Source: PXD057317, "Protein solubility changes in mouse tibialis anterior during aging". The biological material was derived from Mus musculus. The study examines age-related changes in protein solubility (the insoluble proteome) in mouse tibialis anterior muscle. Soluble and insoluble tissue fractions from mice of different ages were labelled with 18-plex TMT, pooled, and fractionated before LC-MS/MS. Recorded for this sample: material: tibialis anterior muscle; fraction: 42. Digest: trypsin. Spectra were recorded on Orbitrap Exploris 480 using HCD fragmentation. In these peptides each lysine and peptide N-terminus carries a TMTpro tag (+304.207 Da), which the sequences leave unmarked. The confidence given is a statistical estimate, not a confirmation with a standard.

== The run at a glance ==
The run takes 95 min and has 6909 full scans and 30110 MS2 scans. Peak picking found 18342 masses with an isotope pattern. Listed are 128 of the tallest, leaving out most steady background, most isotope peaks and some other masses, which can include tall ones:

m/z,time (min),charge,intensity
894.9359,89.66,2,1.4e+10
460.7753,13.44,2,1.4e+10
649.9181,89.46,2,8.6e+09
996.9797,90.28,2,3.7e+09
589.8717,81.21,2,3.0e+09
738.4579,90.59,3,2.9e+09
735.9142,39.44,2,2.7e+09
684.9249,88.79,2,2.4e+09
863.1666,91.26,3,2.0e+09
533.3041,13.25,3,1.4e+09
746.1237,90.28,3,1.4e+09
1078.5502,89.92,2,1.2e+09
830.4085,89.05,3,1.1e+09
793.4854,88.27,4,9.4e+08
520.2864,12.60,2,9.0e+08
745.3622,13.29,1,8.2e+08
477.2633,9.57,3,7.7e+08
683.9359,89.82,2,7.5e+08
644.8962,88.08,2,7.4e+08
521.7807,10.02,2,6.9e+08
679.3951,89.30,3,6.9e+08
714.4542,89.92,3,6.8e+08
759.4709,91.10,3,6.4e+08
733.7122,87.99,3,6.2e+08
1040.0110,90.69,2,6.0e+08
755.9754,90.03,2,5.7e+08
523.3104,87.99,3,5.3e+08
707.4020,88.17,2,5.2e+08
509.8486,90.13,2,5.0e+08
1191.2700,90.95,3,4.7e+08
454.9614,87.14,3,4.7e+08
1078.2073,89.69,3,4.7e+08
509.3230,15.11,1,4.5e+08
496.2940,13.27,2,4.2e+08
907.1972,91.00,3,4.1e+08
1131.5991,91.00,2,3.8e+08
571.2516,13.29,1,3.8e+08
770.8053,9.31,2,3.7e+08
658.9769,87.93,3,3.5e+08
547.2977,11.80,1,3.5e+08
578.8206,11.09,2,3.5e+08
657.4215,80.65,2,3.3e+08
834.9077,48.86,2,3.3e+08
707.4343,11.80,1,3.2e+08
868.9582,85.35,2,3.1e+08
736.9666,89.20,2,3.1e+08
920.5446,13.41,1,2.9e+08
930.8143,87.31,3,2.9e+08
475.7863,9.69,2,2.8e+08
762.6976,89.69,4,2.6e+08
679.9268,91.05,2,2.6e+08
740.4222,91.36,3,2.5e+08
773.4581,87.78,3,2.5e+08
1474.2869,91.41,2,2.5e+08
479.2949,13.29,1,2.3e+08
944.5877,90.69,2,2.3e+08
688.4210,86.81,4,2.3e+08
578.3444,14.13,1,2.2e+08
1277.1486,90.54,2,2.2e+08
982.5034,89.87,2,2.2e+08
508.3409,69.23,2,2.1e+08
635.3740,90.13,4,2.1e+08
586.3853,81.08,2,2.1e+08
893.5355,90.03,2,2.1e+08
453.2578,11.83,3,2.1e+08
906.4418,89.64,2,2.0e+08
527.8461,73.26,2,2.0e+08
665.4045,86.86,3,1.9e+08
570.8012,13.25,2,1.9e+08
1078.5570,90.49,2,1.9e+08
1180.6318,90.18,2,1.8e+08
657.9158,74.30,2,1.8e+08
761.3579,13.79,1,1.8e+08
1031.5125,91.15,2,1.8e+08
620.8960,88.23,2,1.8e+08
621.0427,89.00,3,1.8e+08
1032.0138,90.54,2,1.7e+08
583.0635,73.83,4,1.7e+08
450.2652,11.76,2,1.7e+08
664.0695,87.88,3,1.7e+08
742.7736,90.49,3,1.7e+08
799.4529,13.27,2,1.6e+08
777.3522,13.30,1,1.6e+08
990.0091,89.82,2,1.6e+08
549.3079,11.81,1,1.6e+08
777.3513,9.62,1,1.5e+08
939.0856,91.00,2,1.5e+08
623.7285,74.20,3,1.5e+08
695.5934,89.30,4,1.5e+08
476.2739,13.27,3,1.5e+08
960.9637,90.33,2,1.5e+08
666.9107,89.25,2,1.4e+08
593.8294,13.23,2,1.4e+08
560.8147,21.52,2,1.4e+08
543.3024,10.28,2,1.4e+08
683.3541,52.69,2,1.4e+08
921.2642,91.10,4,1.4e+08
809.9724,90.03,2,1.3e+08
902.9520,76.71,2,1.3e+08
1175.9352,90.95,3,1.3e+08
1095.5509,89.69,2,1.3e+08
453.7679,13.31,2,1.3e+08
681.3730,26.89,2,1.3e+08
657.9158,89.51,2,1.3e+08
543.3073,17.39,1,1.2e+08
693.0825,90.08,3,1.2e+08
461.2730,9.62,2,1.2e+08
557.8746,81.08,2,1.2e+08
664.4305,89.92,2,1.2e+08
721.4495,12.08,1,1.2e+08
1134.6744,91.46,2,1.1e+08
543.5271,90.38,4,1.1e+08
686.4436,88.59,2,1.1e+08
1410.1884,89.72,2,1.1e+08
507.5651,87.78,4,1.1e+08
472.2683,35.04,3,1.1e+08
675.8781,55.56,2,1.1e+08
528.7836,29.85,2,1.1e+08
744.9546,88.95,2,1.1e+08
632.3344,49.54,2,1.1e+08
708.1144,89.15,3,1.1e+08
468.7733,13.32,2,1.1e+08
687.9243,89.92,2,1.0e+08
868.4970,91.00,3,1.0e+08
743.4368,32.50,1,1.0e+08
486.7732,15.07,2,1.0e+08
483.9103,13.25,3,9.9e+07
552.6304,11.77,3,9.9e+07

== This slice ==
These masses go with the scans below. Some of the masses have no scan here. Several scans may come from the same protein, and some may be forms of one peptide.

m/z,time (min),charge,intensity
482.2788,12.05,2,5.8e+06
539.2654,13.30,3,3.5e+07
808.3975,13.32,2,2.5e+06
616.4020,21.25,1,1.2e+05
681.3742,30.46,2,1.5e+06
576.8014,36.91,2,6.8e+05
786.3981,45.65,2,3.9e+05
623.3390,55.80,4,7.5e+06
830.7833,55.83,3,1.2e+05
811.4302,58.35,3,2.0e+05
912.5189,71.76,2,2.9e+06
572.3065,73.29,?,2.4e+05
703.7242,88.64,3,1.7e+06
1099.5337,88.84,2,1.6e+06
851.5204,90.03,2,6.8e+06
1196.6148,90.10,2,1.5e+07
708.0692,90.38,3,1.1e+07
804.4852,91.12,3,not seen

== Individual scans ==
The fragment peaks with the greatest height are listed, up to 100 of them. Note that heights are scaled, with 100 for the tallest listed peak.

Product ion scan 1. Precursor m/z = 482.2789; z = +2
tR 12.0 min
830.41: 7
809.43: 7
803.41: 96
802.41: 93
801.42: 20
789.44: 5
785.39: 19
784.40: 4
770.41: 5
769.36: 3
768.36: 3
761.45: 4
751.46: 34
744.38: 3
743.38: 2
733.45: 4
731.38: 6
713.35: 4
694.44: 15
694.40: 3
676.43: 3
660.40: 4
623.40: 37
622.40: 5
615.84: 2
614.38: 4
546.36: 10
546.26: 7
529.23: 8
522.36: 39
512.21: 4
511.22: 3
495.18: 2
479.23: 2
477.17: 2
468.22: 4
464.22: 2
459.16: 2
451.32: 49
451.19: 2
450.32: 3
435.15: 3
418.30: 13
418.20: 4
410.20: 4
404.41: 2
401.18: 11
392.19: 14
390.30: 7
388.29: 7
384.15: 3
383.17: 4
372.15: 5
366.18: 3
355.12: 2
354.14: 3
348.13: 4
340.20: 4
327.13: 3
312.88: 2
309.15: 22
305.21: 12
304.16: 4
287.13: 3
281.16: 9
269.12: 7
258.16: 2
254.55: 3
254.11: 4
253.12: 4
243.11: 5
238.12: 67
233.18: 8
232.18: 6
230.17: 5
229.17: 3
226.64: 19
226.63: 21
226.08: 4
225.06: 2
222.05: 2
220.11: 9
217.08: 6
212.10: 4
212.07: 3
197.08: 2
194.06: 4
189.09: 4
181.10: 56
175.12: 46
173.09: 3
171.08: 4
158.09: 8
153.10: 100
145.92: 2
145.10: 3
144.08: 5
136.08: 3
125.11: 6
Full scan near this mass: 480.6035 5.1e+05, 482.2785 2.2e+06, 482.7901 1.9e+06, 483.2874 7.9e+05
Best hit: LAGGGER - moderate, 80% / anything else - very weak, 20%
Source protein: GATA binding protein 1 (Gata1, B1AUB4), if the peptide is right
Peak assignments:
175.12  y(1)
304.16  y(2)
418.20  y(4)
238.12  y(5)^2
546.26  y(6)
418.30  b(1)
546.36  b(3)
660.40  b(5)
789.44  b(6)
158.09  y(1)-17
287.13  y(2)-17
401.18  y(4)-17
529.23  y(6)-17
390.30  a(1)
761.45  a(6)
305.21  tag ion

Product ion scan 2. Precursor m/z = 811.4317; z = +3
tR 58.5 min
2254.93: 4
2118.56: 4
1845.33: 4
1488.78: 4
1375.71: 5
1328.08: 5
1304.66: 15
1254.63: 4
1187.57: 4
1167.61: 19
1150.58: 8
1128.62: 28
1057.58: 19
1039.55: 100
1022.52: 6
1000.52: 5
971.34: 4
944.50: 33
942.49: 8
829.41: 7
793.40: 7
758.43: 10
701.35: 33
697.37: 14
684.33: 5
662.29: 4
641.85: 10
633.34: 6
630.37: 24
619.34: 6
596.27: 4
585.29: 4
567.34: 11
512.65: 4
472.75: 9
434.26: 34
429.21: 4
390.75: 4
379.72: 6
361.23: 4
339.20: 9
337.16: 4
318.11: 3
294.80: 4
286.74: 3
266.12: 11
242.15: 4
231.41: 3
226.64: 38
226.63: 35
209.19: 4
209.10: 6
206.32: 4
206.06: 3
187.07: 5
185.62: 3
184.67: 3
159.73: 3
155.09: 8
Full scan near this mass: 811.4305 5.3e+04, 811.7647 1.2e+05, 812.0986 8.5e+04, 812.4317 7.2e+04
Best hit: EPVQGEIAHQPLQPTGPSSR - very strong, 99%
Source protein: Histidine-rich calcium-binding protein (Hrc, Q9WVE4)
Peak assignments:
701.35  y(7)
829.41  y(8)
942.49  y(9)
1039.55  y(10)
1167.61  y(11)
1304.66  y(12)
1375.71  y(13)
1488.78  y(14)
434.26  b(1)
630.37  b(3)
758.43  b(4)
944.50  b(6)
1057.58  b(7)
1128.62  b(8)
633.34  b(9)^2
697.37  b(10)^2
429.21  y(4)-17
684.33  y(7)-17
1022.52  y(10)-17
1150.58  y(11)-17
187.07  internal-GE
209.10  internal-AH
242.15  internal-LQ
266.12  internal-HQ
337.16  internal-AHQ
339.20  internal-QPL

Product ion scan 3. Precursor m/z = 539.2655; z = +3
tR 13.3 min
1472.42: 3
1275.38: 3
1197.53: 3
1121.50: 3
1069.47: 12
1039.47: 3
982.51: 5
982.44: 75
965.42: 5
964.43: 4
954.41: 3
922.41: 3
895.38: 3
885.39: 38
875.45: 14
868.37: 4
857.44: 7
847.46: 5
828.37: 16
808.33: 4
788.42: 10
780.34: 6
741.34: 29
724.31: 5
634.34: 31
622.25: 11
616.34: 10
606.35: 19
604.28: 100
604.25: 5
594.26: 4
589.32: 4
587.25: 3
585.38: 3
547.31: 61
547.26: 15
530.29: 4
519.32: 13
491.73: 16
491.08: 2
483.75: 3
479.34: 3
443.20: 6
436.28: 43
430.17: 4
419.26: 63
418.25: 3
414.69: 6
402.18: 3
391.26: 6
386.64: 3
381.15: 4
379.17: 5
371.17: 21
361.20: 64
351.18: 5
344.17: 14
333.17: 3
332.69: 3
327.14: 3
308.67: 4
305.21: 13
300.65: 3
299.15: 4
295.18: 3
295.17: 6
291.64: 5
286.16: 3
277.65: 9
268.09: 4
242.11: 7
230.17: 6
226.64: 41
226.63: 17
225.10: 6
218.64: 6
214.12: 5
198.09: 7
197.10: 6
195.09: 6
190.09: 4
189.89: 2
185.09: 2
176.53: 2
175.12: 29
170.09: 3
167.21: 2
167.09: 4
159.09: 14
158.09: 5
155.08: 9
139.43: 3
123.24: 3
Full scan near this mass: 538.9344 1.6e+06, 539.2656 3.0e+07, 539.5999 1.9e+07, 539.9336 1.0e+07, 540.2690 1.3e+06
Best hit: NQSPGSHGGEWR - very strong, 99%
Source protein: Starch-binding domain-containing protein 1 (Stbd1, Q8C7E7)
Peak assignments:
175.12  y(1)
361.20  y(2)
547.26  y(4)
604.28  y(5)
741.34  y(6)
371.17  y(6)^2
828.37  y(7)
414.69  y(7)^2
885.39  y(8)
443.20  y(8)^2
982.44  y(9)
491.73  y(9)^2
1069.47  y(10)
1197.53  y(11)
419.26  b(1)
547.31  b(2)
634.34  b(3)
788.42  b(5)
875.45  b(6)
158.09  y(1)-17
344.17  y(2)-17
587.25  y(5)-17
724.31  y(6)-17
868.37  y(8)-17
964.43  y(9)-18
965.42  y(9)-17
530.29  b(2)-17
616.34  b(3)-18
857.44  b(6)-18
391.26  a(1)
519.32  a(2)
606.35  a(3)
847.46  a(6)
155.08  internal-PG
167.09  internal-HG-28
185.09  internal-SP
195.09  internal-HG
197.10  internal-SH-28
225.10  internal-SH
242.11  internal-SPG
379.17  internal-PGSH
381.15  internal-HGGE
430.17  internal-GGEW
159.09  imm(W)
305.21  tag ion

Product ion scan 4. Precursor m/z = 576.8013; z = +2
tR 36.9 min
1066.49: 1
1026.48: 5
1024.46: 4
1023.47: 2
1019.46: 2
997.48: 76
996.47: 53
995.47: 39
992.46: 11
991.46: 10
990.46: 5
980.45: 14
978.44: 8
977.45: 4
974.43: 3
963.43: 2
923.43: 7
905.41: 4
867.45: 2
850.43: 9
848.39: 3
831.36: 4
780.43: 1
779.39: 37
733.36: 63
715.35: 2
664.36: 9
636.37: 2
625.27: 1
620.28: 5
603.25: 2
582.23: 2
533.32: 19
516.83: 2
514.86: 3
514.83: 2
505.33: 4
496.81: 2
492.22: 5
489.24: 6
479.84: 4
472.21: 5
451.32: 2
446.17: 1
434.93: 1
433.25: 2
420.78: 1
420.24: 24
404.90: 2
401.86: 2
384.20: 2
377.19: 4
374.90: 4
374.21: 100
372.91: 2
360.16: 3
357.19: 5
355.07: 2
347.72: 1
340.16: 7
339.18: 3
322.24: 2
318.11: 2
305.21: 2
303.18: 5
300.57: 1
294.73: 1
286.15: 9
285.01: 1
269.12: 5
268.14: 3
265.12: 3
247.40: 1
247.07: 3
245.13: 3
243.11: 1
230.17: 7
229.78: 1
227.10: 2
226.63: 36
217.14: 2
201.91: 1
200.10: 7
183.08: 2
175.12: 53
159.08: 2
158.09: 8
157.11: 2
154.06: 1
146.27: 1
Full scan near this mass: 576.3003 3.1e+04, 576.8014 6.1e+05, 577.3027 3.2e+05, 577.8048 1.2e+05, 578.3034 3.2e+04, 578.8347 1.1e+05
Best hit: DIMDAQR - very strong, 99%
Source protein: Signal recognition particle receptor subunit alpha (Srpra, Q9DBG7)
Peak assignments:
175.12  y(1)
303.18  y(2)
374.21  y(3)
489.24  y(4)
620.28  y(5)
733.36  y(6)
420.24  b(1)
533.32  b(2)
664.36  b(3)
779.39  b(4)
850.43  b(5)
157.11  y(1)-18
158.09  y(1)-17
286.15  y(2)-17
357.19  y(3)-17
472.21  y(4)-17
603.25  y(5)-17
715.35  y(6)-18
505.33  a(2)
636.37  a(3)
200.10  internal-AQ
217.14  internal-IM-28
245.13  internal-IM
247.07  internal-MD
318.11  internal-MDA
360.16  internal-IMD
446.17  internal-MDAQ
305.21  tag ion

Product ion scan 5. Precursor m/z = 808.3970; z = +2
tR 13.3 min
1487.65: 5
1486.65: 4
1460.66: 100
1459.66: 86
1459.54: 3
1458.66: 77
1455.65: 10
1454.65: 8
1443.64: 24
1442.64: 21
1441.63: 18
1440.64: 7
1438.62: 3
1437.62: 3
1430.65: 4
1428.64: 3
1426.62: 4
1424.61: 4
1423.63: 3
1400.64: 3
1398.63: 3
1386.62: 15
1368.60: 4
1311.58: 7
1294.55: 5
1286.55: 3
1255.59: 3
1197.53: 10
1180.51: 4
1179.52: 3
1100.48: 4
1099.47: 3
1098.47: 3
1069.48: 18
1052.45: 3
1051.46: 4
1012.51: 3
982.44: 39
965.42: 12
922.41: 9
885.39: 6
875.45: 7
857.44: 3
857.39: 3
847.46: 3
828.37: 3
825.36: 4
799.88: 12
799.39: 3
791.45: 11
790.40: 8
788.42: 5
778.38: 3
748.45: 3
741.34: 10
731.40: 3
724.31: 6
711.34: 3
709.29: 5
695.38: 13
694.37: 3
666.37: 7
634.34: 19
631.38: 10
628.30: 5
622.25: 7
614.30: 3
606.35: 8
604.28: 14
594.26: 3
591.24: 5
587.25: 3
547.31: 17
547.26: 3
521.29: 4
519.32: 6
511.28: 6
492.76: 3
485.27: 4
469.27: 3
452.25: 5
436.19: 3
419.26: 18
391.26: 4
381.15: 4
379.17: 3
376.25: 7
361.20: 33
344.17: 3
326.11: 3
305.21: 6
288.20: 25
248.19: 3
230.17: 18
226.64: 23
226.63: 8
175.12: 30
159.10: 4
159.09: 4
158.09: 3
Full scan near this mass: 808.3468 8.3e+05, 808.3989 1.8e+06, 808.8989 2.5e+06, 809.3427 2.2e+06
Same neutral mass as scan 3, at another charge and at about the same time. The peaks in common include that scan's y(4), y(5), y(6), y(7), y(8), y(9), y(10) and y(11).
Best hit: NQSPGSHGGEWR - very strong, 99%
Source protein: Starch-binding domain-containing protein 1 (Stbd1, Q8C7E7)
Peak assignments:
175.12  y(1)
361.20  y(2)
547.26  y(4)
604.28  y(5)
741.34  y(6)
828.37  y(7)
885.39  y(8)
982.44  y(9)
1069.48  y(10)
1197.53  y(11)
419.26  b(1)
547.31  b(2)
634.34  b(3)
731.40  b(4)
788.42  b(5)
875.45  b(6)
1012.51  b(7)
1255.59  b(10)
628.30  b(10)^2
158.09  y(1)-17
344.17  y(2)-17
587.25  y(5)-17
724.31  y(6)-17
965.42  y(9)-17
1051.46  y(10)-18
1052.45  y(10)-17
1179.52  y(11)-18
1180.51  y(11)-17
857.44  b(6)-18
391.26  a(1)
519.32  a(2)
606.35  a(3)
847.46  a(6)
799.39  parent-18^2
799.88  parent-17^2
379.17  internal-PGSH
381.15  internal-HGGE
436.19  internal-PGSHG
159.09  imm(W)
305.21  tag ion

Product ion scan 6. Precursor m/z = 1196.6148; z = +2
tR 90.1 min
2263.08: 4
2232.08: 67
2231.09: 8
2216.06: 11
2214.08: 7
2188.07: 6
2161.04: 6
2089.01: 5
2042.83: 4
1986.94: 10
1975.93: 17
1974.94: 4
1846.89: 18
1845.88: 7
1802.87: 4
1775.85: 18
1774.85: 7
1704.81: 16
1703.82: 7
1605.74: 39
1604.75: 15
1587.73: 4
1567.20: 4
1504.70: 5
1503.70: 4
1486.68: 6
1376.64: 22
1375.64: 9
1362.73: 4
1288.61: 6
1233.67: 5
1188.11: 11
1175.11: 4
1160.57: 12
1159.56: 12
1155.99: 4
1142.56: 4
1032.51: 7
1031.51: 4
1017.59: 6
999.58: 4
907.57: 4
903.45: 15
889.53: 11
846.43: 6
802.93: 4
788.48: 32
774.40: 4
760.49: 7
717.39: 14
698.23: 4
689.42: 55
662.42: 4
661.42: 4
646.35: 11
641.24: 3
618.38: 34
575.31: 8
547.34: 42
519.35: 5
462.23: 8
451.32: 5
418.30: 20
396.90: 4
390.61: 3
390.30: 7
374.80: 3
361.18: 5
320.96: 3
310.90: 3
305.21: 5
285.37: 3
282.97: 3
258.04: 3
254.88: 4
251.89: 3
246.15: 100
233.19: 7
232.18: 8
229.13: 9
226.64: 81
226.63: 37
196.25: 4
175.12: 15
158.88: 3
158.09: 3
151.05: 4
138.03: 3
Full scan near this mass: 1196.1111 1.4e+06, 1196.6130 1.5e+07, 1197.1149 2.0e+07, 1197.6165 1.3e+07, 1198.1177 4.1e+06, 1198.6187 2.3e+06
Best hit: LEAAVTQSEQQGEAALTDAR - very strong, 99%
Source protein: Keratin, type II cuticular 87 (Krt87, Q6IMF0) (or a close relative)
Peak assignments:
175.12  y(1)
246.15  y(2)
361.18  y(3)
462.23  y(4)
575.31  y(5)
646.35  y(6)
717.39  y(7)
846.43  y(8)
903.45  y(9)
1031.51  y(10)
1159.56  y(11)
1288.61  y(12)
1375.64  y(13)
1503.70  y(14)
1604.75  y(15)
1703.82  y(16)
1774.85  y(17)
1845.88  y(18)
1974.94  y(19)
418.30  b(1)
547.34  b(2)
618.38  b(3)
689.42  b(4)
788.48  b(5)
889.53  b(6)
1017.59  b(7)
1233.67  b(9)
158.09  y(1)-17
229.13  y(2)-17
1142.56  y(11)-17
1486.68  y(14)-17
1587.73  y(15)-17
999.58  b(7)-18
390.30  a(1)
519.35  a(2)
661.42  a(4)
760.49  a(5)
1188.11  parent-17^2
305.21  tag ion
1160.57  y(11) iso1
1504.70  y(14) iso1

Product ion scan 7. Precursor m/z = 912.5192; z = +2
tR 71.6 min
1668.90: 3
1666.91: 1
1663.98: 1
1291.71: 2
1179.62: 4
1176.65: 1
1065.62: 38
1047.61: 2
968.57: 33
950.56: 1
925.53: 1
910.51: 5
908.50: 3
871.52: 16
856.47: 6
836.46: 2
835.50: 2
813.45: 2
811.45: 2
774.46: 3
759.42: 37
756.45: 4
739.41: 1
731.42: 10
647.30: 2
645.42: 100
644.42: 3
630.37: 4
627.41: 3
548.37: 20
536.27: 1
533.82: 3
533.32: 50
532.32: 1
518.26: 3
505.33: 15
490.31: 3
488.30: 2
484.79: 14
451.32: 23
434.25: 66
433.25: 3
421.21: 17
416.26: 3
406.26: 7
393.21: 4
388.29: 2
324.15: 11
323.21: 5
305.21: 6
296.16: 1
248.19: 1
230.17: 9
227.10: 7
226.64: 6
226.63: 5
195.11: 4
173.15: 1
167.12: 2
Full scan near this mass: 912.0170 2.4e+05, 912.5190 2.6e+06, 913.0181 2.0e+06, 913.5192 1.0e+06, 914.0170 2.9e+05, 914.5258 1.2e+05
Best hit: EVPEPPPEPPK - very strong, 99%
Source protein: Ryanodine receptor 1 (Ryr1, E9PZQ0)
Peak assignments:
451.32  y(1)
548.37  y(2)
645.42  y(3)
774.46  y(4)
871.52  y(5)
968.57  y(6)
484.79  y(6)^2
1065.62  y(7)
1291.71  y(9)
434.25  b(1)
533.32  b(2)
630.37  b(3)
759.42  b(4)
856.47  b(5)
1179.62  b(8)
627.41  y(3)-18
756.45  y(4)-18
950.56  y(6)-18
1047.61  y(7)-18
1176.65  y(8)-18
406.26  a(1)
505.33  a(2)
731.42  a(4)
167.12  internal-PP-28
195.11  internal-PP
227.10  internal-PE
324.15  internal-PEP
421.21  internal-PEPP
518.26  internal-PEPPP
647.30  internal-PEPPPE
305.21  tag ion

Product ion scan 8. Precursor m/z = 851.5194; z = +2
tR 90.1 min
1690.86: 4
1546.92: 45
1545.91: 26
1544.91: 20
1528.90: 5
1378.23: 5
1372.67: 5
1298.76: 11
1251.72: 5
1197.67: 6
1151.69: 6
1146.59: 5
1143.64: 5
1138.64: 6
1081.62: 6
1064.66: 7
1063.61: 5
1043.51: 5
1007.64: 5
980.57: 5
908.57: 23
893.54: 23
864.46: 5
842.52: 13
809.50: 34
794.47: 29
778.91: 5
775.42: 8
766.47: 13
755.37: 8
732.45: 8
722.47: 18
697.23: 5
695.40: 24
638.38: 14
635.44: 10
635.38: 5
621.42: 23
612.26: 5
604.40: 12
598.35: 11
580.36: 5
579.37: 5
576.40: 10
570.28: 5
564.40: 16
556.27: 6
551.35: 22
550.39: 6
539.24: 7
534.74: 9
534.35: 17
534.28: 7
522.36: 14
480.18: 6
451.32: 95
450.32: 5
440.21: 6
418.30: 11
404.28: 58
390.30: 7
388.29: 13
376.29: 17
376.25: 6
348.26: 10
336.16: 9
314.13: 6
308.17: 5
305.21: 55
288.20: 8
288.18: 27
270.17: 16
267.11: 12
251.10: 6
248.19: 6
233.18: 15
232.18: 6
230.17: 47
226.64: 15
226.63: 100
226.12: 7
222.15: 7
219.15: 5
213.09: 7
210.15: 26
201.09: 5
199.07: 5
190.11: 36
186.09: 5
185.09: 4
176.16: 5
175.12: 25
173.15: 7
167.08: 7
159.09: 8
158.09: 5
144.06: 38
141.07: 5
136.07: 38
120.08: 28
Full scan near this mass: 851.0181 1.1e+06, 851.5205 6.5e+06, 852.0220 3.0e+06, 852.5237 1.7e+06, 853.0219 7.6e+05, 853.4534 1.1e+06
Best hit: VFSGVVSTGLK - very strong, 99%
Source protein: Elongation factor 2 (Eef2, P58252)
Peak assignments:
451.32  y(1)
564.40  y(2)
621.42  y(3)
722.47  y(4)
809.50  y(5)
908.57  y(6)
1007.64  y(7)
1064.66  y(8)
1151.69  y(9)
1298.76  y(10)
404.28  b(1)
551.35  b(2)
638.38  b(3)
695.40  b(4)
794.47  b(5)
893.54  b(6)
980.57  b(7)
1081.62  b(8)
1138.64  b(9)
1251.72  b(10)
604.40  y(3)-17
1063.61  b(8)-18
376.29  a(1)
766.47  a(5)
842.52  parent-18^2
120.08  imm(F)
305.21  tag ion

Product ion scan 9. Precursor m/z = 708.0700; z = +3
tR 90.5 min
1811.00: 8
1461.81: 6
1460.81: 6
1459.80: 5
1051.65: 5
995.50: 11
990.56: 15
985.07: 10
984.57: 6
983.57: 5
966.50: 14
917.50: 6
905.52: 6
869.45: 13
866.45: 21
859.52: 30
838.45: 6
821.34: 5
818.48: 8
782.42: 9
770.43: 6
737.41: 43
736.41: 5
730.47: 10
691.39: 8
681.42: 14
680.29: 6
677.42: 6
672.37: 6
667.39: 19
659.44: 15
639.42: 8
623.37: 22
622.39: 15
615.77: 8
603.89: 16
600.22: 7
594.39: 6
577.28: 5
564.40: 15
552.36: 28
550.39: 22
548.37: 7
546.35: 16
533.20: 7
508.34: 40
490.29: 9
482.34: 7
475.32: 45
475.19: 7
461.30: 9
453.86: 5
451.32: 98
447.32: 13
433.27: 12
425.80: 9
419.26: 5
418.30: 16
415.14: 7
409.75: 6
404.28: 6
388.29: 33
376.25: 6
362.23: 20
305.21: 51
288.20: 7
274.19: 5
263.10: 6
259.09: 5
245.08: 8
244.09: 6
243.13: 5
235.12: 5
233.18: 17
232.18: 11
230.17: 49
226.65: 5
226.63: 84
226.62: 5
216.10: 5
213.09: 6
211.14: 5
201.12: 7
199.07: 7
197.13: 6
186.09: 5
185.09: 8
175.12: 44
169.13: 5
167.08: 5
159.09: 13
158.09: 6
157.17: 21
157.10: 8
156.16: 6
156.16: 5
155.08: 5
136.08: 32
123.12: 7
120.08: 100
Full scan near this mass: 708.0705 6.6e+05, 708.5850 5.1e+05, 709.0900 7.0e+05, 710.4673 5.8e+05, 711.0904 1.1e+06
Best hit: QLLAEMVQSHMVK - very strong, 99%
Source protein: von Willebrand factor A domain-containing protein 8 (Vwa8, Q8CC88)
Peak assignments:
451.32  y(1)
550.39  y(2)
681.42  y(3)
818.48  y(4)
409.75  y(4)^2
905.52  y(5)
433.27  b(1)
546.35  b(2)
659.44  b(3)
730.47  b(4)
859.52  b(5)
990.56  b(6)
305.21  tag ion

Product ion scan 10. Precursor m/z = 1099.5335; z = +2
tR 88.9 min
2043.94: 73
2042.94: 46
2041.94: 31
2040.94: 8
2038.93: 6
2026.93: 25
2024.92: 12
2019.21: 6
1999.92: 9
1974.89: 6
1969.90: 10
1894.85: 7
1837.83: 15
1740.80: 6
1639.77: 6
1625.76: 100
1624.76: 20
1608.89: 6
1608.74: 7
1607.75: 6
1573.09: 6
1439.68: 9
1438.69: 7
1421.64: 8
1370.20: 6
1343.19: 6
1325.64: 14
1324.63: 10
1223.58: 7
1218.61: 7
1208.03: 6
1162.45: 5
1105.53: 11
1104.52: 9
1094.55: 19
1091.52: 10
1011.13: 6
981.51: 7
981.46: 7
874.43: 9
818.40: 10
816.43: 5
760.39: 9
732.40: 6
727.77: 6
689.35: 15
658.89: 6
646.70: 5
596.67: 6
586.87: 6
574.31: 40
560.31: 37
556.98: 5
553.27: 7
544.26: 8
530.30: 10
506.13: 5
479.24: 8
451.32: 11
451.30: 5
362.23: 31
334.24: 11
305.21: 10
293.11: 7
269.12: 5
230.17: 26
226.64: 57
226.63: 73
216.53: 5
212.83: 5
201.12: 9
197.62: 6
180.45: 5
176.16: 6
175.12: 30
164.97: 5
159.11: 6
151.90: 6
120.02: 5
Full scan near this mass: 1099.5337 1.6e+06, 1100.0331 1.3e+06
Best hit: GPDWNTELYEEGGATVR - very strong, 99%
Source protein: Phosphorylase b kinase regulatory subunit alpha, skeletal muscle isoform (Phka1, P18826)
Peak assignments:
175.12  y(1)
560.31  y(6)
689.35  y(7)
818.40  y(8)
981.46  y(9)
1094.55  y(10)
1223.58  y(11)
1324.63  y(12)
1438.69  y(13)
1624.76  y(14)
362.23  b(1)
574.31  b(3)
760.39  b(4)
874.43  b(5)
1104.52  b(7)
1421.64  y(13)-17
334.24  a(1)
732.40  a(4)
305.21  tag ion
1105.53  b(7) iso1
1325.64  y(12) iso1
1439.68  y(13) iso1

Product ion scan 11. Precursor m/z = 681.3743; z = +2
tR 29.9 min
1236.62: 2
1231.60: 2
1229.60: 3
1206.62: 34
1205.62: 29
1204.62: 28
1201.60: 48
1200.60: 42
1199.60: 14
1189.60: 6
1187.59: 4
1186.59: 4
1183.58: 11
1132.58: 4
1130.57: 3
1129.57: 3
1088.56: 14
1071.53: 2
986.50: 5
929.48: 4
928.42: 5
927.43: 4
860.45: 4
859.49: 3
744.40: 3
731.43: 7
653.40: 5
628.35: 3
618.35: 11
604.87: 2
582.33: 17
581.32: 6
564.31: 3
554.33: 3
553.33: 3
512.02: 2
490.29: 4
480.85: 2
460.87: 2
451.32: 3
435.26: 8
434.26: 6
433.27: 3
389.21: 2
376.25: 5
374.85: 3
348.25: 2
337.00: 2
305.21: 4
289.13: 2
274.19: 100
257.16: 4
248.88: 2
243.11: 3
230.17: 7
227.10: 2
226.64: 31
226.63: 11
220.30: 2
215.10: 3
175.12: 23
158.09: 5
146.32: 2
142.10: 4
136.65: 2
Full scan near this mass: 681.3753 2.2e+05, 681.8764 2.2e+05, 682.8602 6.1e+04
Best hit: AGGQLQNDVR - very strong, 99%
Source protein: Nebulin-related-anchoring protein (Nrap, Q80XB4)
Peak assignments:
175.12  y(1)
274.19  y(2)
389.21  y(3)
744.40  y(6)
929.48  y(8)
986.50  y(9)
376.25  b(1)
433.27  b(2)
490.29  b(3)
618.35  b(4)
731.43  b(5)
859.49  b(6)
1088.56  b(8)
158.09  y(1)-17
257.16  y(2)-17
1071.53  b(8)-17
348.25  a(1)
243.11  internal-GGQ
305.21  tag ion

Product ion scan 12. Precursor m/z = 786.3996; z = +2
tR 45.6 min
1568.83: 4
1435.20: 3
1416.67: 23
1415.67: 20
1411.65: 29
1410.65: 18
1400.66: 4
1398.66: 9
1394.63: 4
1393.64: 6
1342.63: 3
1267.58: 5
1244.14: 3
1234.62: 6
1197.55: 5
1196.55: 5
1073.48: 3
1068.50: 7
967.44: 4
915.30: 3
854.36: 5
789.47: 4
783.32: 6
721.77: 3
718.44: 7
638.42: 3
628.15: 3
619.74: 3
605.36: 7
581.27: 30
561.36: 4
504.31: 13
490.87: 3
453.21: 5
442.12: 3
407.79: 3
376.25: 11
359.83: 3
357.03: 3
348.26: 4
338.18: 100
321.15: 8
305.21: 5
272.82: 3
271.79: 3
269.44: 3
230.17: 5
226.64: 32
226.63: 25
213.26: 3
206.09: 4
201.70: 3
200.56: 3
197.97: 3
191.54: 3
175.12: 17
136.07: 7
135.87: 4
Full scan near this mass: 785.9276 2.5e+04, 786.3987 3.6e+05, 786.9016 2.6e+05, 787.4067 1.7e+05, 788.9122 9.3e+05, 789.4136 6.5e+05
Best hit: AQTLASDQDYR - very strong, 99%
Source protein: Nebulin-related-anchoring protein (Nrap, Q80XB4)
Peak assignments:
175.12  y(1)
338.18  y(2)
453.21  y(3)
581.27  y(4)
783.32  y(6)
854.36  y(7)
967.44  y(8)
1068.50  y(9)
1196.55  y(10)
376.25  b(1)
504.31  b(2)
605.36  b(3)
718.44  b(4)
789.47  b(5)
1234.62  b(9)
321.15  y(2)-17
348.26  a(1)
136.07  imm(Y)
305.21  tag ion
1197.55  y(10) iso1

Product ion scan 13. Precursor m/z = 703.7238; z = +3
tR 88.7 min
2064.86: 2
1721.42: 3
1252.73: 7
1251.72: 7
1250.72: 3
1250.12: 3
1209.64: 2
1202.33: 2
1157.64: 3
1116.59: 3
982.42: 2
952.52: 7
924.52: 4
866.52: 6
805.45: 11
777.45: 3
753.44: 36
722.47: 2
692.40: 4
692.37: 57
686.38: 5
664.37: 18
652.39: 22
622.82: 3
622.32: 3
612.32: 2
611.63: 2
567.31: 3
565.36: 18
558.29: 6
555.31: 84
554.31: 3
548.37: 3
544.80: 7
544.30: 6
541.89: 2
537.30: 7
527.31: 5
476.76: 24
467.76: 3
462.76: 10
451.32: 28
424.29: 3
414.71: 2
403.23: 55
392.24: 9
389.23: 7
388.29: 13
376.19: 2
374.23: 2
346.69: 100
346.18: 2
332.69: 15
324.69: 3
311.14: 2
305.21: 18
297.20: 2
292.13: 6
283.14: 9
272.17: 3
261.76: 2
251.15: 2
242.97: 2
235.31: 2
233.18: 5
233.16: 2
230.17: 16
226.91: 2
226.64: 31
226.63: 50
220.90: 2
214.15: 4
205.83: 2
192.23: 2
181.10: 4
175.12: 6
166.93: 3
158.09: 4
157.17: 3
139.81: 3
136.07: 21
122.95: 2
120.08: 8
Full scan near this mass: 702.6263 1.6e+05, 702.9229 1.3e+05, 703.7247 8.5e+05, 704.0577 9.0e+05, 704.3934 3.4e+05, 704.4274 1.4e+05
Best hit: SYHIFYQITSNK - very strong, 99%
Source protein: Myosin-2 (Myh2, G3UW82) (or a close relative)
Peak assignments:
451.32  y(1)
565.36  y(2)
652.39  y(3)
753.44  y(4)
866.52  y(5)
1157.64  y(7)
392.24  b(1)
555.31  b(2)
692.37  b(3)
346.69  b(3)^2
805.45  b(4)
403.23  b(4)^2
952.52  b(5)
476.76  b(5)^2
558.29  b(6)^2
622.32  b(7)^2
537.30  b(2)-18
467.76  b(5)-18^2
527.31  a(2)
664.37  a(3)
777.45  a(4)
924.52  a(5)
251.15  internal-HI
283.14  internal-FY-28
292.13  internal-YQ
311.14  internal-FY
120.08  imm(F)
136.07  imm(Y)
305.21  tag ion
622.82  b(7)^2 iso1

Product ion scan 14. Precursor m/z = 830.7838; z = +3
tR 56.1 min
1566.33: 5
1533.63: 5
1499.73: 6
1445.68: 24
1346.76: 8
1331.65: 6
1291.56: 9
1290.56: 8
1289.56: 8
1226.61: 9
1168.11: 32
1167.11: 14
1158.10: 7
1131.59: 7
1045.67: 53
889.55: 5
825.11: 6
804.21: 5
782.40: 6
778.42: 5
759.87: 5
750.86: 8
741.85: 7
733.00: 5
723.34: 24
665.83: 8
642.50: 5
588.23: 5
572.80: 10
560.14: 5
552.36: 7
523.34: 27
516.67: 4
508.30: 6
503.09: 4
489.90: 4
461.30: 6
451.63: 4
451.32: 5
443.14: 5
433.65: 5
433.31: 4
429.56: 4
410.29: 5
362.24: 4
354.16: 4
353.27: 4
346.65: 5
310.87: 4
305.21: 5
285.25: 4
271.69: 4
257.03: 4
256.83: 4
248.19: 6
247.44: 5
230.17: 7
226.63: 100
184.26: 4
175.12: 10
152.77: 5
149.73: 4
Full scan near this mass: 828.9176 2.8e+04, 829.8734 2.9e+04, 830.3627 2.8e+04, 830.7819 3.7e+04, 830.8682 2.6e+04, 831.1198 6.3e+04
Best hit: GVPGREEDADDPEKIVR - strong, 90%
Source protein: Ryanodine receptor 1 (Ryr1, E9PZQ0)
Peak assignments:
175.12  y(1)
410.29  y(4)^2
1045.67  y(6)
523.34  y(6)^2
1346.76  y(9)
362.24  b(1)
461.30  b(2)
572.80  b(8)^2
665.83  b(10)^2
1445.68  b(11)
723.34  b(11)^2
433.31  a(2)
825.11  parent-17^3
305.21  tag ion

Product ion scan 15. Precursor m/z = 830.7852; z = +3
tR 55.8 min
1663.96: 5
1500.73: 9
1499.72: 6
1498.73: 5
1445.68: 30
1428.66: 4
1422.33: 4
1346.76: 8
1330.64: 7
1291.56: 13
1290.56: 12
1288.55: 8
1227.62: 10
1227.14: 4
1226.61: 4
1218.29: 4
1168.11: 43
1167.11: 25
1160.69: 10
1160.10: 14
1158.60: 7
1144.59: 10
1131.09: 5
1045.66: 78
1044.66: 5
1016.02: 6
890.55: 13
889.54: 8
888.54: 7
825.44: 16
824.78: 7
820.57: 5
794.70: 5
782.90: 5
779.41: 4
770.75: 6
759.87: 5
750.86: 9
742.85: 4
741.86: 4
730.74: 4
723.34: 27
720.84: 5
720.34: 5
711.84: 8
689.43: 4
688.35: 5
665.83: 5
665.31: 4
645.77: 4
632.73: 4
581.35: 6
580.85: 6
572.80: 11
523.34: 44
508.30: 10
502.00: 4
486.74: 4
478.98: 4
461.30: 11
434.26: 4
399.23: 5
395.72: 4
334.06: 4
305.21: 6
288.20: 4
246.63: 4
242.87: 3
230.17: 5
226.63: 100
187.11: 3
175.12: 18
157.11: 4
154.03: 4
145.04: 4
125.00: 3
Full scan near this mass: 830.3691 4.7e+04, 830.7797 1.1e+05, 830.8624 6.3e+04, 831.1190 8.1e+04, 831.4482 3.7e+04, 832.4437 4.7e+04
The same precursor as scan 14 and at about the same time. The peaks in common include that scan's b(8)^2, b(10)^2, b(11), b(11)^2, y(1), y(6), y(6)^2 and y(9).
Best hit: GVPGREEDADDPEKIVR - strong, 90%
Source protein: Ryanodine receptor 1 (Ryr1, E9PZQ0)
Peak assignments:
175.12  y(1)
1045.66  y(6)
523.34  y(6)^2
1160.69  y(7)
580.85  y(7)^2
1346.76  y(9)
461.30  b(2)
1144.59  b(8)
572.80  b(8)^2
1330.64  b(10)
665.83  b(10)^2
1445.68  b(11)
723.34  b(11)^2
157.11  y(1)-18
1428.66  b(11)-17
824.78  parent-18^3
305.21  tag ion
581.35  y(7)^2 iso1

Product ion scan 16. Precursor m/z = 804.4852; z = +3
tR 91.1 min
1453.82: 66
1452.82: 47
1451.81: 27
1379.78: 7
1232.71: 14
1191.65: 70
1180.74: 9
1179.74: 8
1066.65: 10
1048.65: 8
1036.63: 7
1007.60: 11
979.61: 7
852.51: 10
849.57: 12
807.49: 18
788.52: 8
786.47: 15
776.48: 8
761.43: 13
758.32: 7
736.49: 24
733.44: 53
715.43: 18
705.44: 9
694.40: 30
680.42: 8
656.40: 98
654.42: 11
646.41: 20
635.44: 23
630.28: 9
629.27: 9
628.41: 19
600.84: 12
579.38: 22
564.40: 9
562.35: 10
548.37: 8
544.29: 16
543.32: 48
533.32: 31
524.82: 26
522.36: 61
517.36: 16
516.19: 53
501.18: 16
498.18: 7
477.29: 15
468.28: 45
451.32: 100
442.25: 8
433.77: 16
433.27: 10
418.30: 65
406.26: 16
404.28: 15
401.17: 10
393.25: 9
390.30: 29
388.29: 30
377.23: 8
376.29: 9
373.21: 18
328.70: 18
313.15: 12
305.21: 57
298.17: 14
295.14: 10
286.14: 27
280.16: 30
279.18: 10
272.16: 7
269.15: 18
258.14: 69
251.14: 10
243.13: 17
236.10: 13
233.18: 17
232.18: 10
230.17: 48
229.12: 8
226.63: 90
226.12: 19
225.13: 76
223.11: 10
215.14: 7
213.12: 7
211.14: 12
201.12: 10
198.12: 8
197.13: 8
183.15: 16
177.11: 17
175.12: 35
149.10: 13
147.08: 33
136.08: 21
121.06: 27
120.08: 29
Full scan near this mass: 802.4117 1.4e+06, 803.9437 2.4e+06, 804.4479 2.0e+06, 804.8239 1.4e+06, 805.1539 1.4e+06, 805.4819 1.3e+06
Best hit: THLPLSLLPQSLLDQK - very strong, 99%
Source protein: Sulfotransferase 1A1 (Sult1a1, P52840)
Peak assignments:
451.32  y(1)
579.38  y(2)
694.40  y(3)
807.49  y(4)
1007.60  y(6)
1232.71  y(8)
406.26  b(1)
543.32  b(2)
272.16  b(2)^2
656.40  b(3)
328.70  b(3)^2
377.23  b(4)^2
433.77  b(5)^2
477.29  b(6)^2
1066.65  b(7)
1179.74  b(8)
562.35  y(2)-17
468.28  b(6)-18^2
1048.65  b(7)-18
524.82  b(7)-18^2
628.41  a(3)
280.16  internal-PLS-18
295.14  internal-PQS-18
298.17  internal-PLS
313.15  internal-PQS
305.21  tag ion
1180.74  b(8) iso1

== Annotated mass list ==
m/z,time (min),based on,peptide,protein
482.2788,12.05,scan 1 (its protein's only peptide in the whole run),LAGGGER (uncertain),"Gata1, if the peptide is right (rests on one peptide)"
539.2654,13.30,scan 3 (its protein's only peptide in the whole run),NQSPGSHGGEWR,Stbd1 (rests on one peptide)
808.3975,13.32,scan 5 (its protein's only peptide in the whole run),NQSPGSHGGEWR,Stbd1 (rests on one peptide)
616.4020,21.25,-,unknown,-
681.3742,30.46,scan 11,AGGQLQNDVR,Nrap
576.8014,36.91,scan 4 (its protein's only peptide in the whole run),DIMDAQR,Srpra (rests on one peptide)
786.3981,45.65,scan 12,AQTLASDQDYR,Nrap
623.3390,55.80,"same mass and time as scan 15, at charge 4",GVPGREEDADDPEKIVR,Ryr1
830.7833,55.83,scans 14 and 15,GVPGREEDADDPEKIVR,Ryr1
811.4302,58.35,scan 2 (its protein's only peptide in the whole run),EPVQGEIAHQPLQPTGPSSR,Hrc (rests on one peptide)
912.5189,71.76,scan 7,EVPEPPPEPPK,Ryr1
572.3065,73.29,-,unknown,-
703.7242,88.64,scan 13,SYHIFYQITSNK,Myh2 (or a close relative)
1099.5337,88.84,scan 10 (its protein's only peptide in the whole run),GPDWNTELYEEGGATVR,Phka1 (rests on one peptide)
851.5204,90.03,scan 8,VFSGVVSTGLK,Eef2
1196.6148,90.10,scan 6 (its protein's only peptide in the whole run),LEAAVTQSEQQGEAALTDAR,Krt87 (or a close relative) (rests on one peptide)
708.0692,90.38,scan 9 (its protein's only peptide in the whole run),QLLAEMVQSHMVK,Vwa8 (rests on one peptide)
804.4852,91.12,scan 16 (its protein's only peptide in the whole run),THLPLSLLPQSLLDQK,Sult1a1 (rests on one peptide)

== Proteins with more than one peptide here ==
- Scans 7, 14 and 15: 2 peptides of Ryanodine receptor 1 (Ryr1, E9PZQ0). These scans cover residues 3579-3595 and 4507-4517 of its 5035 residues.
- Scans 11 and 12: 2 peptides of Nebulin-related-anchoring protein (Nrap, Q80XB4). These scans cover residues 216-225 and 1126-1136 of its 1728 residues.